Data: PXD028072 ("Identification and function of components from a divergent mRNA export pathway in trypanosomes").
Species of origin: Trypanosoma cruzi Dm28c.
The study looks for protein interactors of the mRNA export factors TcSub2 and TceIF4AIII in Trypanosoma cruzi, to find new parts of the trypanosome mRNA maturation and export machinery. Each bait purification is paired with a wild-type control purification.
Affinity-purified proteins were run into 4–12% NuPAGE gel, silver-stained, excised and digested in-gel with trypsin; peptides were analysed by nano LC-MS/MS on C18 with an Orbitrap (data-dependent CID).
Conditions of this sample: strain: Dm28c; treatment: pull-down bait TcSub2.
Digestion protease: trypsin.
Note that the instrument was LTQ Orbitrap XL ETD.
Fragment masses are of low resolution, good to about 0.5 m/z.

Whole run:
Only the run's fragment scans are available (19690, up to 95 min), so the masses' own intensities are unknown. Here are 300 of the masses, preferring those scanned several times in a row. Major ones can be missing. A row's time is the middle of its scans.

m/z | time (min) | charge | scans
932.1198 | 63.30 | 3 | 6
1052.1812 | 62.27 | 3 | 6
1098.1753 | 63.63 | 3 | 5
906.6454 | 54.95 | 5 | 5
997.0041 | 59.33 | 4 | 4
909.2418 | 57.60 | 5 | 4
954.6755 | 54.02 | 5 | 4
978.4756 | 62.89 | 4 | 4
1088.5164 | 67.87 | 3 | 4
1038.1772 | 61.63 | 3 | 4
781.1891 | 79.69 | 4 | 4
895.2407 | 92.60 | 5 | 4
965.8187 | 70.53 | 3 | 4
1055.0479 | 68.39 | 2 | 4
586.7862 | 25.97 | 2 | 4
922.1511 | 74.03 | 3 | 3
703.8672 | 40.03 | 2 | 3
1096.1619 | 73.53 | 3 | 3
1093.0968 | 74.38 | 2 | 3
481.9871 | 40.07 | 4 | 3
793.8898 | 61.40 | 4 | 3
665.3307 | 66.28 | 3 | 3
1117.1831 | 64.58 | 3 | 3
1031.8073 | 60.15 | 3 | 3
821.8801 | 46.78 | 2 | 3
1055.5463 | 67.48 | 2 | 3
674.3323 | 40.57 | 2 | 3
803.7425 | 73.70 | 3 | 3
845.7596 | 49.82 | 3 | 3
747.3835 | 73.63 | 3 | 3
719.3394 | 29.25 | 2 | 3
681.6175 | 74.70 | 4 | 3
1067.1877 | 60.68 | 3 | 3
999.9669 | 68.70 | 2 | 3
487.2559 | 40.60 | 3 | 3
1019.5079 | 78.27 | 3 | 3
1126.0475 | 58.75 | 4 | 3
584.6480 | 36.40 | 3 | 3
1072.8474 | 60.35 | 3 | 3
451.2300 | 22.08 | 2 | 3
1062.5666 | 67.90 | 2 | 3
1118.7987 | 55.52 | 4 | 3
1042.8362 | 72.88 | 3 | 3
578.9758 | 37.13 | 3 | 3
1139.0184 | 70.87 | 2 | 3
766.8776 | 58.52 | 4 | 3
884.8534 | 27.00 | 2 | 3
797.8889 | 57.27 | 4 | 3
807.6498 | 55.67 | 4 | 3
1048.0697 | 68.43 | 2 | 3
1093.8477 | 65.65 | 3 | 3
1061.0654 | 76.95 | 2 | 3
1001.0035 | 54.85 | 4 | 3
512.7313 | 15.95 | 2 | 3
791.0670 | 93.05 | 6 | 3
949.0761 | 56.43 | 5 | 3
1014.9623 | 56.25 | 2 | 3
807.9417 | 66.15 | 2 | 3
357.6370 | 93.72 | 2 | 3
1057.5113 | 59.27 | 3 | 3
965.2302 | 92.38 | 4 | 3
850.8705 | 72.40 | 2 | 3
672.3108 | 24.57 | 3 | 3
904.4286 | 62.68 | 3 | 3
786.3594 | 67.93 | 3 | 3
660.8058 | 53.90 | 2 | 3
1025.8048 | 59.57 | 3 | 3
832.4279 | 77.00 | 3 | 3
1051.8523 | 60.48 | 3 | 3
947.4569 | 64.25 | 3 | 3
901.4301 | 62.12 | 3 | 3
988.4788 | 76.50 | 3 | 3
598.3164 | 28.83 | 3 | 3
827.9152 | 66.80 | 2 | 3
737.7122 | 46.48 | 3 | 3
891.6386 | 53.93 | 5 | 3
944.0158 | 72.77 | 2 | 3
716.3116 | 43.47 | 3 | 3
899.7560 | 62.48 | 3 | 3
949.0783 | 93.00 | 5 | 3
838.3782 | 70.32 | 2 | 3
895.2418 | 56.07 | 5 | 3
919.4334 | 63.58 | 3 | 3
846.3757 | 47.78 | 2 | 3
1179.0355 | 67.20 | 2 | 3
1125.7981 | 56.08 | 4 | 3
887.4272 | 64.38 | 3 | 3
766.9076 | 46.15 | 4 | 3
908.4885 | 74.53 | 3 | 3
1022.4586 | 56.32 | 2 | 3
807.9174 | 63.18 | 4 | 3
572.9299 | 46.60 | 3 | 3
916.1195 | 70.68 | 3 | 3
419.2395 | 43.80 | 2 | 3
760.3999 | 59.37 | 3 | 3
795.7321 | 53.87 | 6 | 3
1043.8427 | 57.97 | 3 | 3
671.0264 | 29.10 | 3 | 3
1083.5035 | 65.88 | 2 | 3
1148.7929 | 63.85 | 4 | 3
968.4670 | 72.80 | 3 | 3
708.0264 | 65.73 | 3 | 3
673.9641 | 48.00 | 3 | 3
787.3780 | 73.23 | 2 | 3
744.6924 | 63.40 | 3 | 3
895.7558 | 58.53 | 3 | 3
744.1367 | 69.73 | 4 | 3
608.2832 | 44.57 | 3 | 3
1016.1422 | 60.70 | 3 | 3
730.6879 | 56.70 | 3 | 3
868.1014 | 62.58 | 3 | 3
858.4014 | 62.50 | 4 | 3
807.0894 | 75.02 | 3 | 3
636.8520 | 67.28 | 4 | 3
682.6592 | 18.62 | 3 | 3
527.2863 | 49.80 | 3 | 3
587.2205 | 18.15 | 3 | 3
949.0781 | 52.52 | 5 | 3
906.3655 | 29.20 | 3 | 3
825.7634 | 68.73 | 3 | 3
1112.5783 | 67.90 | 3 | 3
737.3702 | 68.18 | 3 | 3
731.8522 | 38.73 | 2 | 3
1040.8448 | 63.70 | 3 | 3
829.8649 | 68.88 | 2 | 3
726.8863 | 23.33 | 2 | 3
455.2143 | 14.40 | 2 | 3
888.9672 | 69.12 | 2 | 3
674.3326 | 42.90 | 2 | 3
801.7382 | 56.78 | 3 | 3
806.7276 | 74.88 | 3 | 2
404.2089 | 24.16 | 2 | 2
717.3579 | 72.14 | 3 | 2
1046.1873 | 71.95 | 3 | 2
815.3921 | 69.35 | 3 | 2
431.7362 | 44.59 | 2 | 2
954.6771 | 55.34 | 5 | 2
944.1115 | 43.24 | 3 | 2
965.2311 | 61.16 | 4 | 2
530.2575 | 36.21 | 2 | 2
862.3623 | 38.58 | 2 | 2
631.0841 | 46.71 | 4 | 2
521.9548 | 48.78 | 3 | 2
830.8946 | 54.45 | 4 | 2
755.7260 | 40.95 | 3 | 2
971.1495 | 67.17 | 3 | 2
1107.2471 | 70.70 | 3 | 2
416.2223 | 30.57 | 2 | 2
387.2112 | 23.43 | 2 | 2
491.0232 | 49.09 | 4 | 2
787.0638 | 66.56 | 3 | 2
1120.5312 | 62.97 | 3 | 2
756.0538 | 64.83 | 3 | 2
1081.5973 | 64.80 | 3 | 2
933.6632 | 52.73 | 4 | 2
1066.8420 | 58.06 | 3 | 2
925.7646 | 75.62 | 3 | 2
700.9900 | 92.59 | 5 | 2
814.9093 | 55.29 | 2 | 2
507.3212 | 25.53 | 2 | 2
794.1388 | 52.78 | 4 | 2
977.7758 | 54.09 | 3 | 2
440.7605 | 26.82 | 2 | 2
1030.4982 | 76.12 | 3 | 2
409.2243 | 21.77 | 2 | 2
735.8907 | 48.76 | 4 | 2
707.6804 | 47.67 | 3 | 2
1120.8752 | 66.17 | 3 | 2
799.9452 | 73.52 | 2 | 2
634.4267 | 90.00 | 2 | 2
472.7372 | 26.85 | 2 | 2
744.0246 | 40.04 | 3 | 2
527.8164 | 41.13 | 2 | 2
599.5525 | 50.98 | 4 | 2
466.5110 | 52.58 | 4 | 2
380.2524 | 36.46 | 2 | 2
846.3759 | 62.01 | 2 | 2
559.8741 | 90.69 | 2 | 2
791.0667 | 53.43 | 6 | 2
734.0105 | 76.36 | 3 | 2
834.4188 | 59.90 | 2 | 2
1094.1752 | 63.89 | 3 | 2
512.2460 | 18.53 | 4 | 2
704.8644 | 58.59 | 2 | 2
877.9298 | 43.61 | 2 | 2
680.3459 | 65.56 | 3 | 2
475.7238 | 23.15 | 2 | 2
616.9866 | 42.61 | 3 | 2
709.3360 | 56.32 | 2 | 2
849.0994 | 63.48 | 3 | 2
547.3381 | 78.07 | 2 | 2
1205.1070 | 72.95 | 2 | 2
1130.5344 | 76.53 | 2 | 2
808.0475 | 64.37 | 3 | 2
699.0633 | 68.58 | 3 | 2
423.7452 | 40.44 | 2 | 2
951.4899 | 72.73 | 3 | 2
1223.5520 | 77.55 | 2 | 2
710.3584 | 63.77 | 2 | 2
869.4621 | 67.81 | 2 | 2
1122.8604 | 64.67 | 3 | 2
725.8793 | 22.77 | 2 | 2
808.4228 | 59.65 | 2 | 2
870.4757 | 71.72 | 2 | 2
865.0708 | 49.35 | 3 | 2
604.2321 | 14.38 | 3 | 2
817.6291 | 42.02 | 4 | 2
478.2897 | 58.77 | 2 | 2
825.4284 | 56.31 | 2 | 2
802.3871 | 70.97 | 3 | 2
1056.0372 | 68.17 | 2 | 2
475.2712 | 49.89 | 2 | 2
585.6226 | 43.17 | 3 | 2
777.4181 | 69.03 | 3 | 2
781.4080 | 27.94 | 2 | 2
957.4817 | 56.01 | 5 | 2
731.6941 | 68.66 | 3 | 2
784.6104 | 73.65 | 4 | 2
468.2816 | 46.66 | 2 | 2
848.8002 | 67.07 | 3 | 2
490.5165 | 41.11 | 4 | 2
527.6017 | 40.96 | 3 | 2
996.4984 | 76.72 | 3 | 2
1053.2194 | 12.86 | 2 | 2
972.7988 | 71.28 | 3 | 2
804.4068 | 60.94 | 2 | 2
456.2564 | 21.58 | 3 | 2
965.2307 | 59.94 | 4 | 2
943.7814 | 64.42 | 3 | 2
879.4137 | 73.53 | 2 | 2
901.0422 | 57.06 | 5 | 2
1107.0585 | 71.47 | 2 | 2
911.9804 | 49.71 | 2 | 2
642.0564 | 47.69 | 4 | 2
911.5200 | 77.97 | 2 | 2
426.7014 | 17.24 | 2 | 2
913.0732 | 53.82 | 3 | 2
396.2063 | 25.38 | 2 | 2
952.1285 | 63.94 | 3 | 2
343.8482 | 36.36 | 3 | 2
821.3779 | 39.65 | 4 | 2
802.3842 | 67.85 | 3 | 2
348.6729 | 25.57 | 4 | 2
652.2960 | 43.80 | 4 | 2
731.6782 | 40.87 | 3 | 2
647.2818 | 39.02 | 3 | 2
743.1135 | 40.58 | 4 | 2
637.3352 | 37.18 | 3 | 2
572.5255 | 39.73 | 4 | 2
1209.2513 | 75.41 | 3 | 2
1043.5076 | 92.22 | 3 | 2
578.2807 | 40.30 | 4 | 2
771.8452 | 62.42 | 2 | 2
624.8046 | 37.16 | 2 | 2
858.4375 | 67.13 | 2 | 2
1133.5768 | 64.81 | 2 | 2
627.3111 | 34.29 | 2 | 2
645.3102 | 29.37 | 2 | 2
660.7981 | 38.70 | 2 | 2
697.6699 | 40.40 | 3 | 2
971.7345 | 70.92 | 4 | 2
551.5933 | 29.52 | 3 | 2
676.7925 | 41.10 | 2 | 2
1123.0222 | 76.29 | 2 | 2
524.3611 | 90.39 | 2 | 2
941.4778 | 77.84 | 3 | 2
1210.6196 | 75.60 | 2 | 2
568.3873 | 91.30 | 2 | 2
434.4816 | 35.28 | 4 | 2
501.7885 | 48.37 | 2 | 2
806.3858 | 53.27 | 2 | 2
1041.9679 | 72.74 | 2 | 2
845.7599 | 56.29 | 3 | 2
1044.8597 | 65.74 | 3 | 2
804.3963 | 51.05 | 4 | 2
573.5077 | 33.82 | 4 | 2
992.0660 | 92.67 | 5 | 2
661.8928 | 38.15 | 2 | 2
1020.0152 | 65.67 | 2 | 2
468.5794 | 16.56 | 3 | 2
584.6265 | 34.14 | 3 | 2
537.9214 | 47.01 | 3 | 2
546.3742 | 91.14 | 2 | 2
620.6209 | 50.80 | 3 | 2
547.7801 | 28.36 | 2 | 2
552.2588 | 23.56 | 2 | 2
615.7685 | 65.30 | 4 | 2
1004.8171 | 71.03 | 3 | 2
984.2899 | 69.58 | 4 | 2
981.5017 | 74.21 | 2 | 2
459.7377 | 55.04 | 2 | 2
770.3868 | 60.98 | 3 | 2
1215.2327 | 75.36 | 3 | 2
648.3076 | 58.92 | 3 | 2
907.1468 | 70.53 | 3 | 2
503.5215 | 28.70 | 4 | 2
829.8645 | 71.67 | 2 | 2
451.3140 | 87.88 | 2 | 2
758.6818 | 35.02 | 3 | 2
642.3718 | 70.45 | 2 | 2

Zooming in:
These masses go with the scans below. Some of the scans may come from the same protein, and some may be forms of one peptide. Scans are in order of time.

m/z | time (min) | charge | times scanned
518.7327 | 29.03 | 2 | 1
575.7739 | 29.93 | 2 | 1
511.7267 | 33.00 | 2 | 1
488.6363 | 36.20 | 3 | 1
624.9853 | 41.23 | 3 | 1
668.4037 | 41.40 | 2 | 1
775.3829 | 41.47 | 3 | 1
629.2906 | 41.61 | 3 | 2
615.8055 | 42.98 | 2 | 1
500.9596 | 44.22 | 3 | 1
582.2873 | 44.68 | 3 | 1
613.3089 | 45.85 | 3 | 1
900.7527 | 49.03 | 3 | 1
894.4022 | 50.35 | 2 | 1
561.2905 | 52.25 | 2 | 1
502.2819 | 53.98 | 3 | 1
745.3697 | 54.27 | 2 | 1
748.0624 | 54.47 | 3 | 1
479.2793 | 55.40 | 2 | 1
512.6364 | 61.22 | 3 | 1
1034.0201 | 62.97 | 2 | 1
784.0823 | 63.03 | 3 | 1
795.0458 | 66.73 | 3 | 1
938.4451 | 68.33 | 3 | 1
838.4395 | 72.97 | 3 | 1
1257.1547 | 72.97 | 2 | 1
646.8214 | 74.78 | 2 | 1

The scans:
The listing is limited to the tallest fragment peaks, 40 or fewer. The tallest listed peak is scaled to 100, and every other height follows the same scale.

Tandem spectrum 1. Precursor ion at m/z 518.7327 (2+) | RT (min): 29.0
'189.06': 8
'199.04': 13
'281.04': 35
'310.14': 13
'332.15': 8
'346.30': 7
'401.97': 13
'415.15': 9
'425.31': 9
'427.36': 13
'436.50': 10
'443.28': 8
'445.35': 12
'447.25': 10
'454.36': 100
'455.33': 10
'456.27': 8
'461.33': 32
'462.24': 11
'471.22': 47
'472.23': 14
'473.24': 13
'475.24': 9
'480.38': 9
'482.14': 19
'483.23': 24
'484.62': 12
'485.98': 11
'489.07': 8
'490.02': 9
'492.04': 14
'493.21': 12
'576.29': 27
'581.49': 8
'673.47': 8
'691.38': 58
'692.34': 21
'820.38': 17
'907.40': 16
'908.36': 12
Peptide call: [Acetyl]-SSEDDWKK
Estimated confidence: 0.99
Fragment ions: 189.06 a(2), 199.04 b(2)-H2O, 454.36 y(7)^2+, 461.33 y(3), 462.24 y(3) isotope, 576.29 y(4) or b(5), 673.47 y(5)-H2O, 691.38 y(5), 692.34 y(5) isotope, 820.38 y(6), 907.40 y(7)

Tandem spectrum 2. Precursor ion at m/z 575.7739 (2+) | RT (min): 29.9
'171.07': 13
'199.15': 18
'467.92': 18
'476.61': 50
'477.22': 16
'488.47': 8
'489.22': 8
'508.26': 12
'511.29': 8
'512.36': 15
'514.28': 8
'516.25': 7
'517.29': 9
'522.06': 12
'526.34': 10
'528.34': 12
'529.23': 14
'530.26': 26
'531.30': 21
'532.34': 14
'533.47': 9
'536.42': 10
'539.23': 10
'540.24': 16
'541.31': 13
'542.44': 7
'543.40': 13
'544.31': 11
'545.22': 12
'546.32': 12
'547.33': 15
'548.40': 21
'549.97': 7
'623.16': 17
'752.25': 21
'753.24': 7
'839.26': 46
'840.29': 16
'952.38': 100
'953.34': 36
Peptide call: VVLSEDGC[Carbamidomethyl]GSK
Estimated confidence: 0.99
Fragment ions: 171.07 a(2), 199.15 b(2), 476.61 y(9)^2+, 508.26 y(5), 526.34 y(10)^2+, 528.34 b(5), 623.16 y(6), 752.25 y(7), 753.24 y(7) isotope, 839.26 y(8), 840.29 y(8) isotope, 952.38 y(9), 953.34 y(9) isotope

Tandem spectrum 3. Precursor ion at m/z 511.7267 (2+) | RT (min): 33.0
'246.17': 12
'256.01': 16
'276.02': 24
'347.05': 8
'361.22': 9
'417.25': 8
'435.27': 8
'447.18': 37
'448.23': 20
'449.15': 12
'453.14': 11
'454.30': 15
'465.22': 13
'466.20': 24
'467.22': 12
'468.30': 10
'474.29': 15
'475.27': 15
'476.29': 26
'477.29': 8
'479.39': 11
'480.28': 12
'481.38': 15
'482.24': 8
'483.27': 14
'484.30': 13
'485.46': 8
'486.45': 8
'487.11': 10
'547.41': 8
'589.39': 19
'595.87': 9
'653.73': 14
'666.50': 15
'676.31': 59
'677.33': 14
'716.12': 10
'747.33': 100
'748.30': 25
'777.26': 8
Peptide call: DC[Carbamidomethyl]ASDIDVK
Estimated confidence: 0.99
Fragment ions: 246.17 y(2), 276.02 b(2), 347.05 b(3), 361.22 y(3), 454.30 y(8)^2+, 474.29 y(4), 589.39 y(5), 676.31 y(6), 677.33 y(6) isotope, 747.33 y(7), 748.30 y(7) isotope, 777.26 b(7)

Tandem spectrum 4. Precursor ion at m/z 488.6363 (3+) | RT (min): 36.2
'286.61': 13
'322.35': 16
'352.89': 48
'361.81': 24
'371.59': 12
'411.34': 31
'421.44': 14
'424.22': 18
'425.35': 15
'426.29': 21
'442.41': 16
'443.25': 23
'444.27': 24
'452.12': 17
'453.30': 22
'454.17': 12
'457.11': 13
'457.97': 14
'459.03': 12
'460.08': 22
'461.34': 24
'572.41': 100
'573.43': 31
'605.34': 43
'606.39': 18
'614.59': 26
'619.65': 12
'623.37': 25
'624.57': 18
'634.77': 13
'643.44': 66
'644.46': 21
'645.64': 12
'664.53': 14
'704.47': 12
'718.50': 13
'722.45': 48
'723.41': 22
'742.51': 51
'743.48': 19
Peptide call: HVALTTVVAPVTKK
Estimated confidence: 0.90
Fragment ions: 322.35 y(6)^2+, 352.89 b(7)-H2O^2+, 361.81 b(7)^2+, 411.34 b(8)^2+, 421.44 y(8)^2+, 572.41 y(5), 573.43 y(5) isotope, 605.34 b(6)-H2O, 606.39 b(6)-H2O isotope, 614.59 y(12)^2+, 623.37 b(6), 643.44 y(6), 644.46 y(6) isotope, 704.47 b(7)-H2O, 722.45 b(7), 723.41 b(7) isotope, 742.51 y(7), 743.48 y(7) isotope

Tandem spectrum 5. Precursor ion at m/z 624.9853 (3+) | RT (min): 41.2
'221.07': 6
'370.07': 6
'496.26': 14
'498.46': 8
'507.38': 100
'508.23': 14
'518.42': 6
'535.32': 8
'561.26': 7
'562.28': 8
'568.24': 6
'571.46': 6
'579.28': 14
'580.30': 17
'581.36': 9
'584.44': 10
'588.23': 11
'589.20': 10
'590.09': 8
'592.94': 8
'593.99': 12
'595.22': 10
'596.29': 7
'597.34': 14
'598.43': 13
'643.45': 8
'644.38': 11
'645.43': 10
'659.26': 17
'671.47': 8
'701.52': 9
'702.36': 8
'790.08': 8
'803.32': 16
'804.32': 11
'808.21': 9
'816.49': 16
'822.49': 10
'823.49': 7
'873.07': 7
Peptide call: KITQLGYSC[Carbamidomethyl]YYIHAR
Estimated confidence: 0.99
Fragment ions: 496.26 y(4), 535.32 y(8)^2+, 584.44 b(5), 659.26 y(5), 816.49 y(13)^2+, 822.49 y(6), 873.07 y(14)^2+

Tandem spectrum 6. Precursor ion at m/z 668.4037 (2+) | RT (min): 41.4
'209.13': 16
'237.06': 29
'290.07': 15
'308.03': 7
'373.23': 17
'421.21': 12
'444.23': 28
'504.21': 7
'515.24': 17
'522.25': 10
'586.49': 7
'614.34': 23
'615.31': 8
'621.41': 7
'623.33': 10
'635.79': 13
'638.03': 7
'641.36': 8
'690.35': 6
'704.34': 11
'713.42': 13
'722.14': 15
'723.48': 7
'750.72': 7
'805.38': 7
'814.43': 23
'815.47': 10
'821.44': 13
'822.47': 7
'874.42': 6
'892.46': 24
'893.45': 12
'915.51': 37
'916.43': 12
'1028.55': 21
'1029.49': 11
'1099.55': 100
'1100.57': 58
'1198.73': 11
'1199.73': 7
Relative to scan 4, the neutral mass is about 128.09 Da lighter. Recurring here: scan 4's b(6). Moved by the same mass: scan 4's y(5) to 444.23 (y(4) here), y(6) to 515.24 (y(5) here), y(7) to 614.34 (y(6) here).
Peptide call: HVALTTVVAPVTK
Estimated confidence: 0.99
Fragment ions: 209.13 a(2), 237.06 b(2), 290.07 b(3)-H2O, 308.03 b(3), 421.21 b(4), 444.23 y(4), 504.21 b(5)-H2O, 515.24 y(5), 522.25 b(5), 614.34 y(6), 615.31 y(6) isotope, 623.33 b(6), 704.34 b(7)-H2O, 713.42 y(7), 814.43 y(8), 815.47 y(8) isotope, 821.44 b(8), 822.47 b(8) isotope, 874.42 b(9)-H2O, 892.46 b(9), 893.45 b(9) isotope, 915.51 y(9), 916.43 y(9) isotope, 1028.55 y(10), 1029.49 y(10) isotope, 1099.55 y(11), 1100.57 y(11) isotope, 1198.73 y(12), 1199.73 y(12) isotope

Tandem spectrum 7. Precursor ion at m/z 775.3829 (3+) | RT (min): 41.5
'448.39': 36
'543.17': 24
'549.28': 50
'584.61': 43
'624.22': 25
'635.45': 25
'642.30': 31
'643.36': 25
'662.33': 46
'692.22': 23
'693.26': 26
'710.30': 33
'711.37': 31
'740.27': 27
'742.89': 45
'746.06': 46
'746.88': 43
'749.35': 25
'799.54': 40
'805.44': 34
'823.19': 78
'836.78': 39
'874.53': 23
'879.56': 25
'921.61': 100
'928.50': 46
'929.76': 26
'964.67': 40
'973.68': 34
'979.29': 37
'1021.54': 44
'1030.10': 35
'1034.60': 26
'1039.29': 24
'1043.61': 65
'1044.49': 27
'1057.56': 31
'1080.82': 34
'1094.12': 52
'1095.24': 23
Peptide call: HTEDGLGLSTEQQEHLTSITK
Estimated confidence: 0.99
Fragment ions: 448.39 y(4), 549.28 y(5), 662.33 y(6), 692.22 b(7)-H2O, 693.26 b(19)^3+ or b(7)-NH3, 710.30 b(7), 799.54 y(7), 836.78 y(15)^2+, 879.56 b(16)-H2O^2+, 921.61 y(17)^2+, 928.50 y(8), 979.29 y(18)^2+, 1034.60 y(19)-H2O^2+, 1039.29 b(19)^2+, 1043.61 y(19)^2+, 1094.12 y(20)^2+

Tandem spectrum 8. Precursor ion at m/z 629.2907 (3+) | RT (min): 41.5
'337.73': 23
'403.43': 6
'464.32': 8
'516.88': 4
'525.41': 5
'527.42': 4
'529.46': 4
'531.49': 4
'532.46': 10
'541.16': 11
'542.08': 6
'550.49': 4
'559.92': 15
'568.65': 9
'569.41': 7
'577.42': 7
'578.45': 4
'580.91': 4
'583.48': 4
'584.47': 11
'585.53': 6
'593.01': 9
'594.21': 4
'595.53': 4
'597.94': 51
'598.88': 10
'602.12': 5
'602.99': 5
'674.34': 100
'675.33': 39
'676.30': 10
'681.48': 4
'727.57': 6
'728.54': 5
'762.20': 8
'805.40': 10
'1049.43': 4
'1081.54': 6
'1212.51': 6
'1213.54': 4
Peptide call: LYHPPGEEGTMPLEC[Carbamidomethyl]R
Estimated confidence: 0.90
Fragment ions: 337.73 y(5)^2+, 403.43 y(6)^2+, 464.32 y(3), 532.46 b(10)-H2O^2+, 541.16 b(10)^2+, 577.42 y(4), 597.94 b(11)-H2O^2+, 674.34 y(5), 675.33 y(5) isotope, 805.40 y(6), 1081.54 b(10), 1212.51 b(11), 1213.54 b(11) isotope

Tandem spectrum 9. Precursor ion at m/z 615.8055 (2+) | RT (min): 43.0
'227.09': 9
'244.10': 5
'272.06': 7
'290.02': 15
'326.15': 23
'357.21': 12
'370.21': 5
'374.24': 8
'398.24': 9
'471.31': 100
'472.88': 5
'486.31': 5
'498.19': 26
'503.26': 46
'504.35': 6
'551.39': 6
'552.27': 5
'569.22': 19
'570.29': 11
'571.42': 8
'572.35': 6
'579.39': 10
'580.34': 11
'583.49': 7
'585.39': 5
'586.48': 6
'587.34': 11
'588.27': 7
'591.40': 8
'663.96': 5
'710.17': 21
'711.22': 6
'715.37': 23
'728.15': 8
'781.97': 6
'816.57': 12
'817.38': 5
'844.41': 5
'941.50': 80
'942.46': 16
Peptide call: EC[Carbamidomethyl]PEVIENLK
Estimated confidence: 0.95
Fragment ions: 272.06 b(2)-H2O, 290.02 b(2), 357.21 y(3)-NH3, 374.24 y(3), 471.31 y(8)^2+, 486.31 y(4)-NH3, 498.19 b(4)-H2O, 503.26 y(4), 504.35 y(4) isotope, 551.39 y(9)^2+, 715.37 y(6), 728.15 b(6), 844.41 y(7), 941.50 y(8), 942.46 y(8) isotope

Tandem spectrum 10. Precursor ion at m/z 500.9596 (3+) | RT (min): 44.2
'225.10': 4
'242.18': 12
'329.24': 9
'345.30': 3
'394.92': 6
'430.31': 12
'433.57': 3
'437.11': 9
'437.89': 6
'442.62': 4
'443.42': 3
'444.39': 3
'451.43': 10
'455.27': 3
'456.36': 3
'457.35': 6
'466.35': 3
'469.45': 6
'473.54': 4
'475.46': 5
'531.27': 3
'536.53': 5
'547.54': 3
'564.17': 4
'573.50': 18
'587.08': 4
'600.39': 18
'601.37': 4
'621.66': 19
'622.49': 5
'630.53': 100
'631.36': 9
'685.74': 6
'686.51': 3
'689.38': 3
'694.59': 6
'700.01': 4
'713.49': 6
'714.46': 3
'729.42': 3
Peptide call: LQNPVHVLVATPGR
Estimated confidence: 0.99
Fragment ions: 242.18 b(2), 329.24 y(3), 394.92 b(7)^2+, 430.31 y(4), 451.43 b(8)^2+, 475.46 y(9)^2+, 536.53 b(10)^2+, 573.50 y(11)^2+, 587.08 b(11)^2+, 600.39 y(6), 601.37 y(6) isotope, 630.53 y(12)^2+, 689.38 b(6), 694.59 y(13)^2+, 713.49 y(7)

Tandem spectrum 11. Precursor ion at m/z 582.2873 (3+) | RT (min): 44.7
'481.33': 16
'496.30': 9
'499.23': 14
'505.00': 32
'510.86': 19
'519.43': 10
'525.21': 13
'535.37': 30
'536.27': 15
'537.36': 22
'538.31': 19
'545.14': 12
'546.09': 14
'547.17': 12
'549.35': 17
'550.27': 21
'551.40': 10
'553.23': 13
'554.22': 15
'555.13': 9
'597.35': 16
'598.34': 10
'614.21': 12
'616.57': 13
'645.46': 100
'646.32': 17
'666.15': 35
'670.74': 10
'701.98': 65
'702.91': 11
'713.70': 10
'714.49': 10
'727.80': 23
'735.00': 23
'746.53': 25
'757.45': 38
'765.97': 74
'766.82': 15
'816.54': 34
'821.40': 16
Relative to scan 5, this peptide measures about 128.09 Da lighter. Shared peaks include that scan's y(4), y(8)^2+ and y(13)^2+.
Peptide call: ITQLGYSC[Carbamidomethyl]YYIHAR
Estimated confidence: 0.99
Fragment ions: 496.30 y(4), 535.37 y(8)^2+, 645.46 y(10)^2+, 701.98 y(11)^2+, 765.97 y(12)^2+, 816.54 y(13)^2+

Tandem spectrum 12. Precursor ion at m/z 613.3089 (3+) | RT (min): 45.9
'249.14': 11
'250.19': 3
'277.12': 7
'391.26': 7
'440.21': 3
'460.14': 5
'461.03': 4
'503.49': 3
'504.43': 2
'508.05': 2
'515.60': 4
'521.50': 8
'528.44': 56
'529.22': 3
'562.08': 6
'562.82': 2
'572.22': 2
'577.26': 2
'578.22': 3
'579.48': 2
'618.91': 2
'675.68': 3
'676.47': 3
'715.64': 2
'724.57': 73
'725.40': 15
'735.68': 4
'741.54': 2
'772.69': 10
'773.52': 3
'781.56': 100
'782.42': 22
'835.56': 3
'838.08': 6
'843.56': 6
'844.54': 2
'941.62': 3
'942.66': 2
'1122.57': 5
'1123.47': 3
Peptide call: YLNPDIPHTNSYYLK
Estimated confidence: 0.90
Fragment ions: 249.14 a(2), 277.12 b(2), 391.26 b(3), 521.50 y(13)^3+, 562.08 y(9)^2+, 724.57 y(12)^2+, 772.69 y(13)-H2O^2+ or y(13)-NH3^2+, 781.56 y(13)^2+, 1122.57 y(9), 1123.47 y(9) isotope

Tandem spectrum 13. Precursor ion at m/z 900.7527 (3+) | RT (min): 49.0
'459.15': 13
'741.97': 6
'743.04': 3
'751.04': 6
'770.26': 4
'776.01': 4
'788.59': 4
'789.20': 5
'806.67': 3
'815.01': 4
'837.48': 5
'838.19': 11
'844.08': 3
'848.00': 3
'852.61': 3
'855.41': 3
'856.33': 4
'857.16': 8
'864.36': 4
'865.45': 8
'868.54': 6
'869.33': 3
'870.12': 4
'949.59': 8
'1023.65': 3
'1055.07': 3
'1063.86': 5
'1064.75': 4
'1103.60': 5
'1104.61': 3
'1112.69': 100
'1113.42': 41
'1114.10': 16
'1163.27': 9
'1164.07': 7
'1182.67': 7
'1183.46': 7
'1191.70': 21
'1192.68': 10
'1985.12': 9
Peptide call: GGGFGTPTQLGVQYSSEEEHSIYEK
Estimated confidence: 0.90
Fragment ions: 459.15 b(6)-H2O, 751.04 y(12)^2+, 776.01 y(20)^3+, 815.01 y(13)^2+, 838.19 y(22)-NH3^3+ or y(22)-H2O^3+, 844.08 y(22)^3+, 855.41 y(14)-H2O^2+, 857.16 y(23)-H2O^3+ or y(23)-NH3^3+, 864.36 y(14)^2+, 949.59 y(16)^2+, 1055.07 y(18)-H2O^2+, 1063.86 y(18)^2+, 1103.60 y(19)-H2O^2+, 1112.69 y(19)^2+, 1163.27 y(20)^2+, 1191.70 y(21)^2+

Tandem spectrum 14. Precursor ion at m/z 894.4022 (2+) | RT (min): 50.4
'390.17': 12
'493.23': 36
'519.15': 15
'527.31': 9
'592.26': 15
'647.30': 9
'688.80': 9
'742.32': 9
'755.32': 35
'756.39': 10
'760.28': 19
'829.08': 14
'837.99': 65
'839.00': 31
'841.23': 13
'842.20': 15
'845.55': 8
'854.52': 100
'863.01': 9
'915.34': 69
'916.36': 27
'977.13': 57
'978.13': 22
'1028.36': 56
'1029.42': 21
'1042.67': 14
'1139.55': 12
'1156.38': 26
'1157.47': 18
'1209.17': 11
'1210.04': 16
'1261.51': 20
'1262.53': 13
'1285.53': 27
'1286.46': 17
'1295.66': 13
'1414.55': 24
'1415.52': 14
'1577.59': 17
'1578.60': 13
Peptide call: LPYEEQLC[Carbamidomethyl]YVC[Carbamidomethyl]GEK
Estimated confidence: 0.99
Fragment ions: 493.23 y(4), 592.26 y(5), 742.32 b(6)-H2O, 755.32 y(6), 756.39 y(6) isotope, 760.28 b(6), 837.99 y(13)^2+, 915.34 y(7), 916.36 y(7) isotope, 1028.36 y(8), 1029.42 y(8) isotope, 1139.55 y(9)-NH3, 1156.38 y(9), 1157.47 y(9) isotope, 1285.53 y(10), 1286.46 y(10) isotope, 1295.66 b(10), 1414.55 y(11), 1415.52 y(11) isotope, 1577.59 y(12), 1578.60 y(12) isotope

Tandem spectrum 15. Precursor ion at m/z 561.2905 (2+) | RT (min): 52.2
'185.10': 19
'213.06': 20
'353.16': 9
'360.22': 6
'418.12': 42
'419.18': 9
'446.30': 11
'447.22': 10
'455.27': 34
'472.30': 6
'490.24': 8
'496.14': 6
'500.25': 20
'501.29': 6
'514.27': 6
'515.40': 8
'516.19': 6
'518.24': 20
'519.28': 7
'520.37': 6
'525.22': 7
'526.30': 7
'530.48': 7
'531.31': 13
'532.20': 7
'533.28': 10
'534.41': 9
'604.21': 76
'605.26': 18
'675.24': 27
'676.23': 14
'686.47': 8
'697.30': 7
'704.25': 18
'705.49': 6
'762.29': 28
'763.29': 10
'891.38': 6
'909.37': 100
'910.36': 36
Peptide call: IVFSAWGADR
Estimated confidence: 0.99
Fragment ions: 185.10 a(2), 213.06 b(2), 360.22 b(3), 418.12 y(4), 446.30 y(8)-H2O^2+, 447.22 b(4), 455.27 y(8)^2+, 490.24 a(5), 500.25 b(5)-H2O, 501.29 b(5)-H2O isotope, 518.24 b(5), 519.28 b(5) isotope, 604.21 y(5), 605.26 y(5) isotope, 675.24 y(6), 676.23 y(6) isotope, 704.25 b(6), 762.29 y(7), 763.29 y(7) isotope, 891.38 y(8)-H2O, 909.37 y(8), 910.36 y(8) isotope

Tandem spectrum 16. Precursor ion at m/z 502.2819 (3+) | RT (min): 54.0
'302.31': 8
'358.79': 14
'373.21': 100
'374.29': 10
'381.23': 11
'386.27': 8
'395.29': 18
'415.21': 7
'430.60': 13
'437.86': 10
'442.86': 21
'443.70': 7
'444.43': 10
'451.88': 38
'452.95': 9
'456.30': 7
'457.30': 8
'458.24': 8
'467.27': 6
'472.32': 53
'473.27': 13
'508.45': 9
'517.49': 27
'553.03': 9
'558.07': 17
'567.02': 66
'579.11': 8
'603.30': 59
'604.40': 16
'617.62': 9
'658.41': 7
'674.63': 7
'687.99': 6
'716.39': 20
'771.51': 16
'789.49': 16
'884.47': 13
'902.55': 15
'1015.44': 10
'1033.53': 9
Peptide call: EPHIQALLMVPTR
Estimated confidence: 0.99
Fragment ions: 302.31 y(5)^2+, 358.79 y(6)^2+, 373.21 y(3), 374.29 y(3) isotope, 386.27 b(7)-H2O^2+, 395.29 b(7)^2+, 415.21 y(7)^2+, 442.86 b(8)-H2O^2+, 451.88 b(8)^2+, 472.32 y(4), 473.27 y(4) isotope, 508.45 b(9)-H2O^2+, 517.49 b(9)^2+, 567.02 b(10)^2+, 603.30 y(5), 604.40 y(5) isotope, 658.41 b(6)-H2O, 716.39 y(6), 789.49 b(7), 884.47 b(8)-H2O, 902.55 b(8), 1033.53 b(9)

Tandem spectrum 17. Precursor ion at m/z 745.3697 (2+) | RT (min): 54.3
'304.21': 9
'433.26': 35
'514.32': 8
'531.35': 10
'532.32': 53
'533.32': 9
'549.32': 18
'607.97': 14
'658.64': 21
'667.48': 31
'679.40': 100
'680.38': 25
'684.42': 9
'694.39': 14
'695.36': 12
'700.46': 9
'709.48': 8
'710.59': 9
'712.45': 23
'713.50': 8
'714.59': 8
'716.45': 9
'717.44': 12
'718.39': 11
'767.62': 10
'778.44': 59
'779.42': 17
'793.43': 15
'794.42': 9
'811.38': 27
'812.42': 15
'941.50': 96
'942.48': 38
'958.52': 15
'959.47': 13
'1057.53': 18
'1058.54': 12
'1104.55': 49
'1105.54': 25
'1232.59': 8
Peptide call: GVTQYYVFVEER
Estimated confidence: 0.99
Fragment ions: 304.21 y(2), 433.26 y(3), 514.32 y(4)-H2O, 531.35 b(5)-H2O, 532.32 y(4), 533.32 y(4) isotope, 549.32 b(5), 607.97 y(9)-H2O^2+, 667.48 y(10)^2+, 679.40 y(5), 680.38 y(5) isotope, 684.42 a(6), 694.39 b(6)-H2O, 712.45 b(6), 713.50 b(6) isotope, 778.44 y(6), 779.42 y(6) isotope, 793.43 b(7)-H2O, 811.38 b(7), 812.42 b(7) isotope, 941.50 y(7), 942.48 y(7) isotope, 958.52 b(8), 1057.53 b(9), 1058.54 b(9) isotope, 1104.55 y(8), 1105.54 y(8) isotope, 1232.59 y(9)

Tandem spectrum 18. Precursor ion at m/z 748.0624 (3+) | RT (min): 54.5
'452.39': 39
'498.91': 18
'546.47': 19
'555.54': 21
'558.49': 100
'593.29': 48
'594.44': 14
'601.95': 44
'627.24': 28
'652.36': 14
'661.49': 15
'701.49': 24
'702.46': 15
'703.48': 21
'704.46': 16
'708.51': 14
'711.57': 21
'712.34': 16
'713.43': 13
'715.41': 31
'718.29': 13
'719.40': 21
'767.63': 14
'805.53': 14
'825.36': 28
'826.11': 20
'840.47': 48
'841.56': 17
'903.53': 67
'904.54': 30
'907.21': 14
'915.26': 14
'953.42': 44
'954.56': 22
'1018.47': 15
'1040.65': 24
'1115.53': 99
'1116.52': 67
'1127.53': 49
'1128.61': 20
Peptide call: KPTAEEALLSSPDPNVYAALR
Estimated confidence: 0.90
Fragment ions: 452.39 y(8)^2+, 558.49 y(10)^2+, 593.29 y(5), 594.44 y(5) isotope, 601.95 y(11)^2+, 661.49 b(13)-H2O^2+, 825.36 b(16)^2+, 840.47 b(8), 841.56 b(8) isotope, 903.53 y(8), 904.54 y(8) isotope, 907.21 b(17)^2+, 953.42 b(9), 954.56 b(9) isotope, 1018.47 y(9), 1040.65 b(10), 1115.53 y(10), 1116.52 y(10) isotope, 1127.53 b(11), 1128.61 b(11) isotope

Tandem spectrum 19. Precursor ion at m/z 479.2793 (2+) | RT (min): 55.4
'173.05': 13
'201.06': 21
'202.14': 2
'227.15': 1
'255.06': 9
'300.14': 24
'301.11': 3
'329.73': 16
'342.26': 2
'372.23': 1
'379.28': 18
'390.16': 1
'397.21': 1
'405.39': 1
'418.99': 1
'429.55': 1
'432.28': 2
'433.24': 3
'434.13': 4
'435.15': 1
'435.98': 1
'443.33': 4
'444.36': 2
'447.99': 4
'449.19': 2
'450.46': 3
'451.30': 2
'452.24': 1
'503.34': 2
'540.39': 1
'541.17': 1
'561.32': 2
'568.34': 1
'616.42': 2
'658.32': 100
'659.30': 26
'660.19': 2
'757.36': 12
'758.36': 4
Peptide call: SLVPLWSR
Estimated confidence: 0.99
Fragment ions: 173.05 a(2), 201.06 b(2), 300.14 b(3), 329.73 y(5)^2+, 379.28 y(6)^2+ or b(4)-H2O, 397.21 b(4), 658.32 y(5), 659.30 y(5) isotope, 757.36 y(6), 758.36 y(6) isotope

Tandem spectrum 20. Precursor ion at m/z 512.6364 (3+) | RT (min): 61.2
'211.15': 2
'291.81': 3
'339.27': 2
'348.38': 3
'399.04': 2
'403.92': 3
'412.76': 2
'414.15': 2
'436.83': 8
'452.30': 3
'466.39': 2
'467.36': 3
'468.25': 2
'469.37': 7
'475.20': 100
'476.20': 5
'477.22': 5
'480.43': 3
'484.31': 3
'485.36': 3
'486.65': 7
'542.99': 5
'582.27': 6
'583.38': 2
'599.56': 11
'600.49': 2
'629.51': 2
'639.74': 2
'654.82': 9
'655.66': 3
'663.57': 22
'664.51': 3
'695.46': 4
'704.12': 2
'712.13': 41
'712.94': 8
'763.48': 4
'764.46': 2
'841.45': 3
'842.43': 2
Peptide call: LPQLLFELAHQVK
Estimated confidence: 0.99
Fragment ions: 211.15 b(2), 291.81 y(5)^2+, 339.27 b(3), 436.83 y(11)-H2O^3+, 452.30 b(4), 475.20 y(12)^3+, 542.99 y(9)^2+, 582.27 y(5), 583.38 y(5) isotope, 599.56 y(10)^2+, 654.82 y(11)-NH3^2+ or y(11)-H2O^2+, 663.57 y(11)^2+, 712.13 y(12)^2+, 841.45 b(7), 842.43 b(7) isotope

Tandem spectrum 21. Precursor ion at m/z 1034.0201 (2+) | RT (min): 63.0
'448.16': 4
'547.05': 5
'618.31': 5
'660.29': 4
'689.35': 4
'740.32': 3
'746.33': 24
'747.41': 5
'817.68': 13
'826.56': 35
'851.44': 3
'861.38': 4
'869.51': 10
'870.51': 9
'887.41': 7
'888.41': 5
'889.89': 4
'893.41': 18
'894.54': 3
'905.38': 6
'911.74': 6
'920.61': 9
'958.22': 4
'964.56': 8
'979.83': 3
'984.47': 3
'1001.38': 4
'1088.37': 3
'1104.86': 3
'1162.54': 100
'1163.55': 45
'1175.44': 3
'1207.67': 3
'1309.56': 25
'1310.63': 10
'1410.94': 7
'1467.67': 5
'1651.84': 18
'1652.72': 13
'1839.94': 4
Peptide call: VQTSPSGTFPTAFGAAVAAMR
Estimated confidence: 0.99
Fragment ions: 448.16 y(4), 618.31 y(6), 689.35 y(7), 740.32 b(8)-H2O, 746.33 y(8), 747.41 y(8) isotope, 826.56 y(17)^2+, 887.41 b(9)-H2O, 893.41 y(9), 894.54 y(9) isotope, 905.38 b(9), 920.61 y(19)^2+, 964.56 y(10), 1162.54 y(12), 1163.55 y(12) isotope, 1309.56 y(13), 1310.63 y(13) isotope, 1467.67 y(15), 1651.84 y(17), 1652.72 y(17) isotope, 1839.94 y(19)

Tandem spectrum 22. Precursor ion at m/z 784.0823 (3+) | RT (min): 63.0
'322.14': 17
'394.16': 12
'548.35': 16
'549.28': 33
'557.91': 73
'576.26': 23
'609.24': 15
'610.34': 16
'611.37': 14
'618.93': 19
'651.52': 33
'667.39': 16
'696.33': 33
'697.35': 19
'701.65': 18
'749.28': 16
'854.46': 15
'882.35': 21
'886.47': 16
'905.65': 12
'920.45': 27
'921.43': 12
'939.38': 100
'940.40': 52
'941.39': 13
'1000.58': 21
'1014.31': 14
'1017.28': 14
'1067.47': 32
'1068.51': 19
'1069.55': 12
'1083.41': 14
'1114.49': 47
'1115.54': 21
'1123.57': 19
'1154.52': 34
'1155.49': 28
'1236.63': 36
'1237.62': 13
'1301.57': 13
Peptide call: YILEIGRDYIPYEDPVLGPK
Estimated confidence: 0.90
Fragment ions: 557.91 y(10)^2+, 610.34 y(6), 618.93 b(10)^2+, 667.39 b(11)^2+, 696.33 y(12)^2+, 749.28 b(12)^2+, 854.46 y(8), 1114.49 y(10), 1115.54 y(10) isotope, 1123.57 b(9), 1236.63 b(10), 1237.62 b(10) isotope

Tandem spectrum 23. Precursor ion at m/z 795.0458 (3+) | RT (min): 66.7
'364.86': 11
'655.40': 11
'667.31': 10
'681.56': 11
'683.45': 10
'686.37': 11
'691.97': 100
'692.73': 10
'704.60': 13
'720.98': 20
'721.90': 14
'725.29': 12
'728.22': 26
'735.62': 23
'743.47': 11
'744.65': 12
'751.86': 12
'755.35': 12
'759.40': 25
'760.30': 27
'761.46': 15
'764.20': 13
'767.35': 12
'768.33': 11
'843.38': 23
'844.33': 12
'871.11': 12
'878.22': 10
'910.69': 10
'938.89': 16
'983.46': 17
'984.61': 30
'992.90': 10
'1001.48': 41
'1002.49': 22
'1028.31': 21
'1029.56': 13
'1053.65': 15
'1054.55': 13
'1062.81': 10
Peptide call: NYPDIDIGLPEDVVDPC[Carbamidomethyl]AAPGR
Estimated confidence: 0.60
Fragment ions: 364.86 y(7)^2+, 691.97 y(13)^2+, 728.22 y(7), 843.38 y(8), 844.33 y(8) isotope, 983.46 b(9)-H2O or b(18)-H2O^2+, 1001.48 b(9), 1002.49 b(9) isotope, 1028.31 b(19)^2+, 1053.65 y(20)^2+

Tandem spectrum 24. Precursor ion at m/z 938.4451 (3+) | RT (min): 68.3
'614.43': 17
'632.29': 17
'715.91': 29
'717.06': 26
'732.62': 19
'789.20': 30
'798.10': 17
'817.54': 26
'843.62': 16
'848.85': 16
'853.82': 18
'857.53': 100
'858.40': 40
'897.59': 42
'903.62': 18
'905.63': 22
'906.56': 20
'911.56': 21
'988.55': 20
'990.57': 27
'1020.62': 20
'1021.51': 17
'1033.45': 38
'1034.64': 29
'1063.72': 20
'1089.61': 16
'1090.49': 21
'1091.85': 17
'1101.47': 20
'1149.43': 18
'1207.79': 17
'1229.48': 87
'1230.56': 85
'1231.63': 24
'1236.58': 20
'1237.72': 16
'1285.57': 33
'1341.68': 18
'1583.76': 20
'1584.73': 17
Peptide call: unknown

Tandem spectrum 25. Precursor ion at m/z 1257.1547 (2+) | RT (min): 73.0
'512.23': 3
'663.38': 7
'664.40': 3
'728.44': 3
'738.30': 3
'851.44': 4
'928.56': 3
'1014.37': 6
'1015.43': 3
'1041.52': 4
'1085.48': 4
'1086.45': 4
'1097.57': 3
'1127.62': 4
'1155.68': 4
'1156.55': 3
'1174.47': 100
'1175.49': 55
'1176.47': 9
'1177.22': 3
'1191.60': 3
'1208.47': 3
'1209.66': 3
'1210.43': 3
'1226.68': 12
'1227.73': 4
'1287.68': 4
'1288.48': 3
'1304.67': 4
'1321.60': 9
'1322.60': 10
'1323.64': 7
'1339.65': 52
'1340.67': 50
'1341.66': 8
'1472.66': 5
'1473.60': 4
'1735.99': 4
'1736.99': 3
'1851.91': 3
Peptide call: IEKELDTVINAIPGEIDPELYAA
Estimated confidence: 0.90
Fragment ions: 663.38 y(6), 664.40 y(6) isotope, 728.44 b(6), 928.56 b(8), 1041.52 b(9), 1127.62 a(10), 1155.68 b(10), 1174.47 y(11), 1175.49 y(11) isotope, 1191.60 y(22)-H2O^2+, 1209.66 b(11)-NH3, 1226.68 b(11), 1227.73 b(11) isotope, 1287.68 y(12), 1288.48 y(12) isotope, 1321.60 b(12)-H2O, 1322.60 b(12)-NH3, 1323.64 b(12)-NH3 isotope, 1339.65 b(12), 1340.67 b(12) isotope, 1472.66 y(14), 1473.60 y(14) isotope, 1735.99 b(16), 1736.99 b(16) isotope

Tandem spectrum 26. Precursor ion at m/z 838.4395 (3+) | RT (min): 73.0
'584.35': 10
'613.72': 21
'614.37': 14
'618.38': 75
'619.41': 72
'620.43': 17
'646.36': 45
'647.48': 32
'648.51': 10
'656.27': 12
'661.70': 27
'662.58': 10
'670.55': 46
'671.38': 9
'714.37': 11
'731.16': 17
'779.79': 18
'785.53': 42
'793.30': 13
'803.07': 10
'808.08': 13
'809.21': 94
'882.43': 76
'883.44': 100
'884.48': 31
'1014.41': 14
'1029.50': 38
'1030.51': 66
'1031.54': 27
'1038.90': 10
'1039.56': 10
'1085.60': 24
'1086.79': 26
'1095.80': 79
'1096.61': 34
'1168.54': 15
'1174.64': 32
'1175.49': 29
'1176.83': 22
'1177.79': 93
Peptide call: IEKELDTVINAIPGEIDPELYAA
Estimated confidence: 0.60
Fragment ions: 613.72 b(11)^2+, 670.55 b(12)^2+, 803.07 b(15)-H2O^2+, 1038.90 b(19)^2+, 1086.79 b(20)-H2O^2+, 1095.80 b(20)^2+, 1174.64 y(11), 1175.49 y(11) isotope

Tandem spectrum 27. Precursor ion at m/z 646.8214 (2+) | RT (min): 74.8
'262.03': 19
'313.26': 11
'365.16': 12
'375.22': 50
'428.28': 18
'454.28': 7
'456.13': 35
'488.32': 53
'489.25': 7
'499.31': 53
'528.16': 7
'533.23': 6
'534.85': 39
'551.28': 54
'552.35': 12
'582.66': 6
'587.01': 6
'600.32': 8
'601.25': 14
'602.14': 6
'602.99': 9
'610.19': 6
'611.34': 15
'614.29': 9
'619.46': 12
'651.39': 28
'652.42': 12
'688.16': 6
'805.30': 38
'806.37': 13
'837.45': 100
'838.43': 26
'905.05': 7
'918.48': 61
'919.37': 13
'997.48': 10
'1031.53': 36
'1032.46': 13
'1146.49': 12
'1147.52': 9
Peptide call: [Gln->pyro-Glu]-QLAC[Carbamidomethyl]WYILDK
Estimated confidence: 0.99
Fragment ions: 262.03 y(2), 375.22 y(3), 428.28 a(4), 456.13 b(4), 488.32 y(4), 489.25 y(4) isotope, 499.31 y(7)^2+, 534.85 y(8)^2+, 614.29 a(5), 651.39 y(5), 652.42 y(5) isotope, 805.30 b(6), 806.37 b(6) isotope, 837.45 y(6), 838.43 y(6) isotope, 918.48 b(7), 919.37 b(7) isotope, 997.48 y(7), 1031.53 b(8), 1032.46 b(8) isotope, 1146.49 b(9), 1147.52 b(9) isotope

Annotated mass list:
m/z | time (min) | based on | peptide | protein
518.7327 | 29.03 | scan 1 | [Acetyl]-SSEDDWKK | Probable eukaryotic initiation factor 4A (A0A2V2V3D3)
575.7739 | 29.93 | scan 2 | VVLSEDGC[Carbamidomethyl]GSK | Mitochondrial carrier protein (V5BT68)
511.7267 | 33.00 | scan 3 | DC[Carbamidomethyl]ASDIDVK | Poly-zinc finger protein 2 (V5BJZ6)
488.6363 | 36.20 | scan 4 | HVALTTVVAPVTKK | 40S ribosomal protein S17 (A0A2V2VPC2)
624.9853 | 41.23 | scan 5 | KITQLGYSC[Carbamidomethyl]YYIHAR | Probable eukaryotic initiation factor 4A (A0A2V2V3D3)
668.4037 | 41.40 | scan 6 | HVALTTVVAPVTK | 40S ribosomal protein S17 (A0A2V2VPC2)
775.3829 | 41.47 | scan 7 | HTEDGLGLSTEQQEHLTSITK | ZFP family member (V5BKY3)
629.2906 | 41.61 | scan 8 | LYHPPGEEGTMPLEC[Carbamidomethyl]R | ZFP family member (V5BKY3)
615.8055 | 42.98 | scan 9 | EC[Carbamidomethyl]PEVIENLK | Poly-zinc finger protein 2 (V5BJZ6)
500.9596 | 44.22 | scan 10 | LQNPVHVLVATPGR | Probable eukaryotic initiation factor 4A (A0A2V2V3D3)
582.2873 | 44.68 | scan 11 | ITQLGYSC[Carbamidomethyl]YYIHAR | Probable eukaryotic initiation factor 4A (A0A2V2V3D3)
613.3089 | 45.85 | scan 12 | YLNPDIPHTNSYYLK | Mitochondrial carrier protein (V5BT68)
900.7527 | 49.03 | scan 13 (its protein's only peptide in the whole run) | GGGFGTPTQLGVQYSSEEEHSIYEK | Uncharacterized protein (V5BNX6) (rests on one peptide)
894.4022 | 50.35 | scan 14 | LPYEEQLC[Carbamidomethyl]YVC[Carbamidomethyl]GEK | Poly-zinc finger protein 2 (V5BJZ6)
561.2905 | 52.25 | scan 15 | IVFSAWGADR | ZFP family member (V5BKY3)
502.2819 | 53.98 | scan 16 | EPHIQALLMVPTR | Probable eukaryotic initiation factor 4A (A0A2V2V3D3)
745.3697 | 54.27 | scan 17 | GVTQYYVFVEER | Probable eukaryotic initiation factor 4A (A0A2V2V3D3)
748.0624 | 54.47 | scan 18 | KPTAEEALLSSPDPNVYAALR | ZFP family member (V5BKY3)
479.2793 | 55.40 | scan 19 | SLVPLWSR | Mitochondrial carrier protein (V5BT68)
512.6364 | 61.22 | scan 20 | LPQLLFELAHQVK | ZFP family member (V5BKY3)
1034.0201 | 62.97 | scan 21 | VQTSPSGTFPTAFGAAVAAMR | Mitochondrial carrier protein (V5BT68)
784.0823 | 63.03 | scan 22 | YILEIGRDYIPYEDPVLGPK | ZFP family member (V5BKY3)
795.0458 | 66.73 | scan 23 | NYPDIDIGLPEDVVDPC[Carbamidomethyl]AAPGR (uncertain) | ZFP family member (V5BKY3), if the peptide is right
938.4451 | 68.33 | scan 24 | not assigned | -
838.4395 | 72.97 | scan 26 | IEKELDTVINAIPGEIDPELYAA (uncertain) | Probable eukaryotic initiation factor 4A (A0A2V2V3D3), if the peptide is right
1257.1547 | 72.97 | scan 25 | IEKELDTVINAIPGEIDPELYAA | Probable eukaryotic initiation factor 4A (A0A2V2V3D3)
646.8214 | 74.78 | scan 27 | [Gln->pyro-Glu]-QLAC[Carbamidomethyl]WYILDK | ZFP family member (V5BKY3)

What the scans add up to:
- Scans 1, 5, 10, 11, 16, 17 and 25: 7 peptides of Probable eukaryotic initiation factor 4A (C3747_70g143, A0A2V2V3D3). These scans cover residues 2-9, 97-109, 147-160, 243-254, 288-302 and 384-406 of its 406 residues. Scan 26 may belong here too.
- Scans 2, 12, 19 and 21: 4 peptides of Mitochondrial carrier protein (TCDM_00031, V5BT68). These scans cover residues 11-25, 67-77, 150-170 and 181-188 of its 316 residues.
- Scans 3, 9 and 14: 3 peptides of Poly-zinc finger protein 2 (TCDM_14244, V5BJZ6). These scans cover residues 37-45, 110-119 and 164-177 of its 192 residues.
- Scans 4 and 6: 2 peptides of 40S ribosomal protein S17 (C3747_230g16, A0A2V2VPC2). These scans cover residues 119-132 of its 141 residues.
- Scans 7, 8, 15, 18, 20, 22 and 27: 7 peptides of ZFP family member (TCDM_02840, V5BKY3). These scans cover residues 77-86, 102-121, 205-220, 255-275, 389-401, 425-434 and 449-469 of its 474 residues. Scan 23 may belong here too.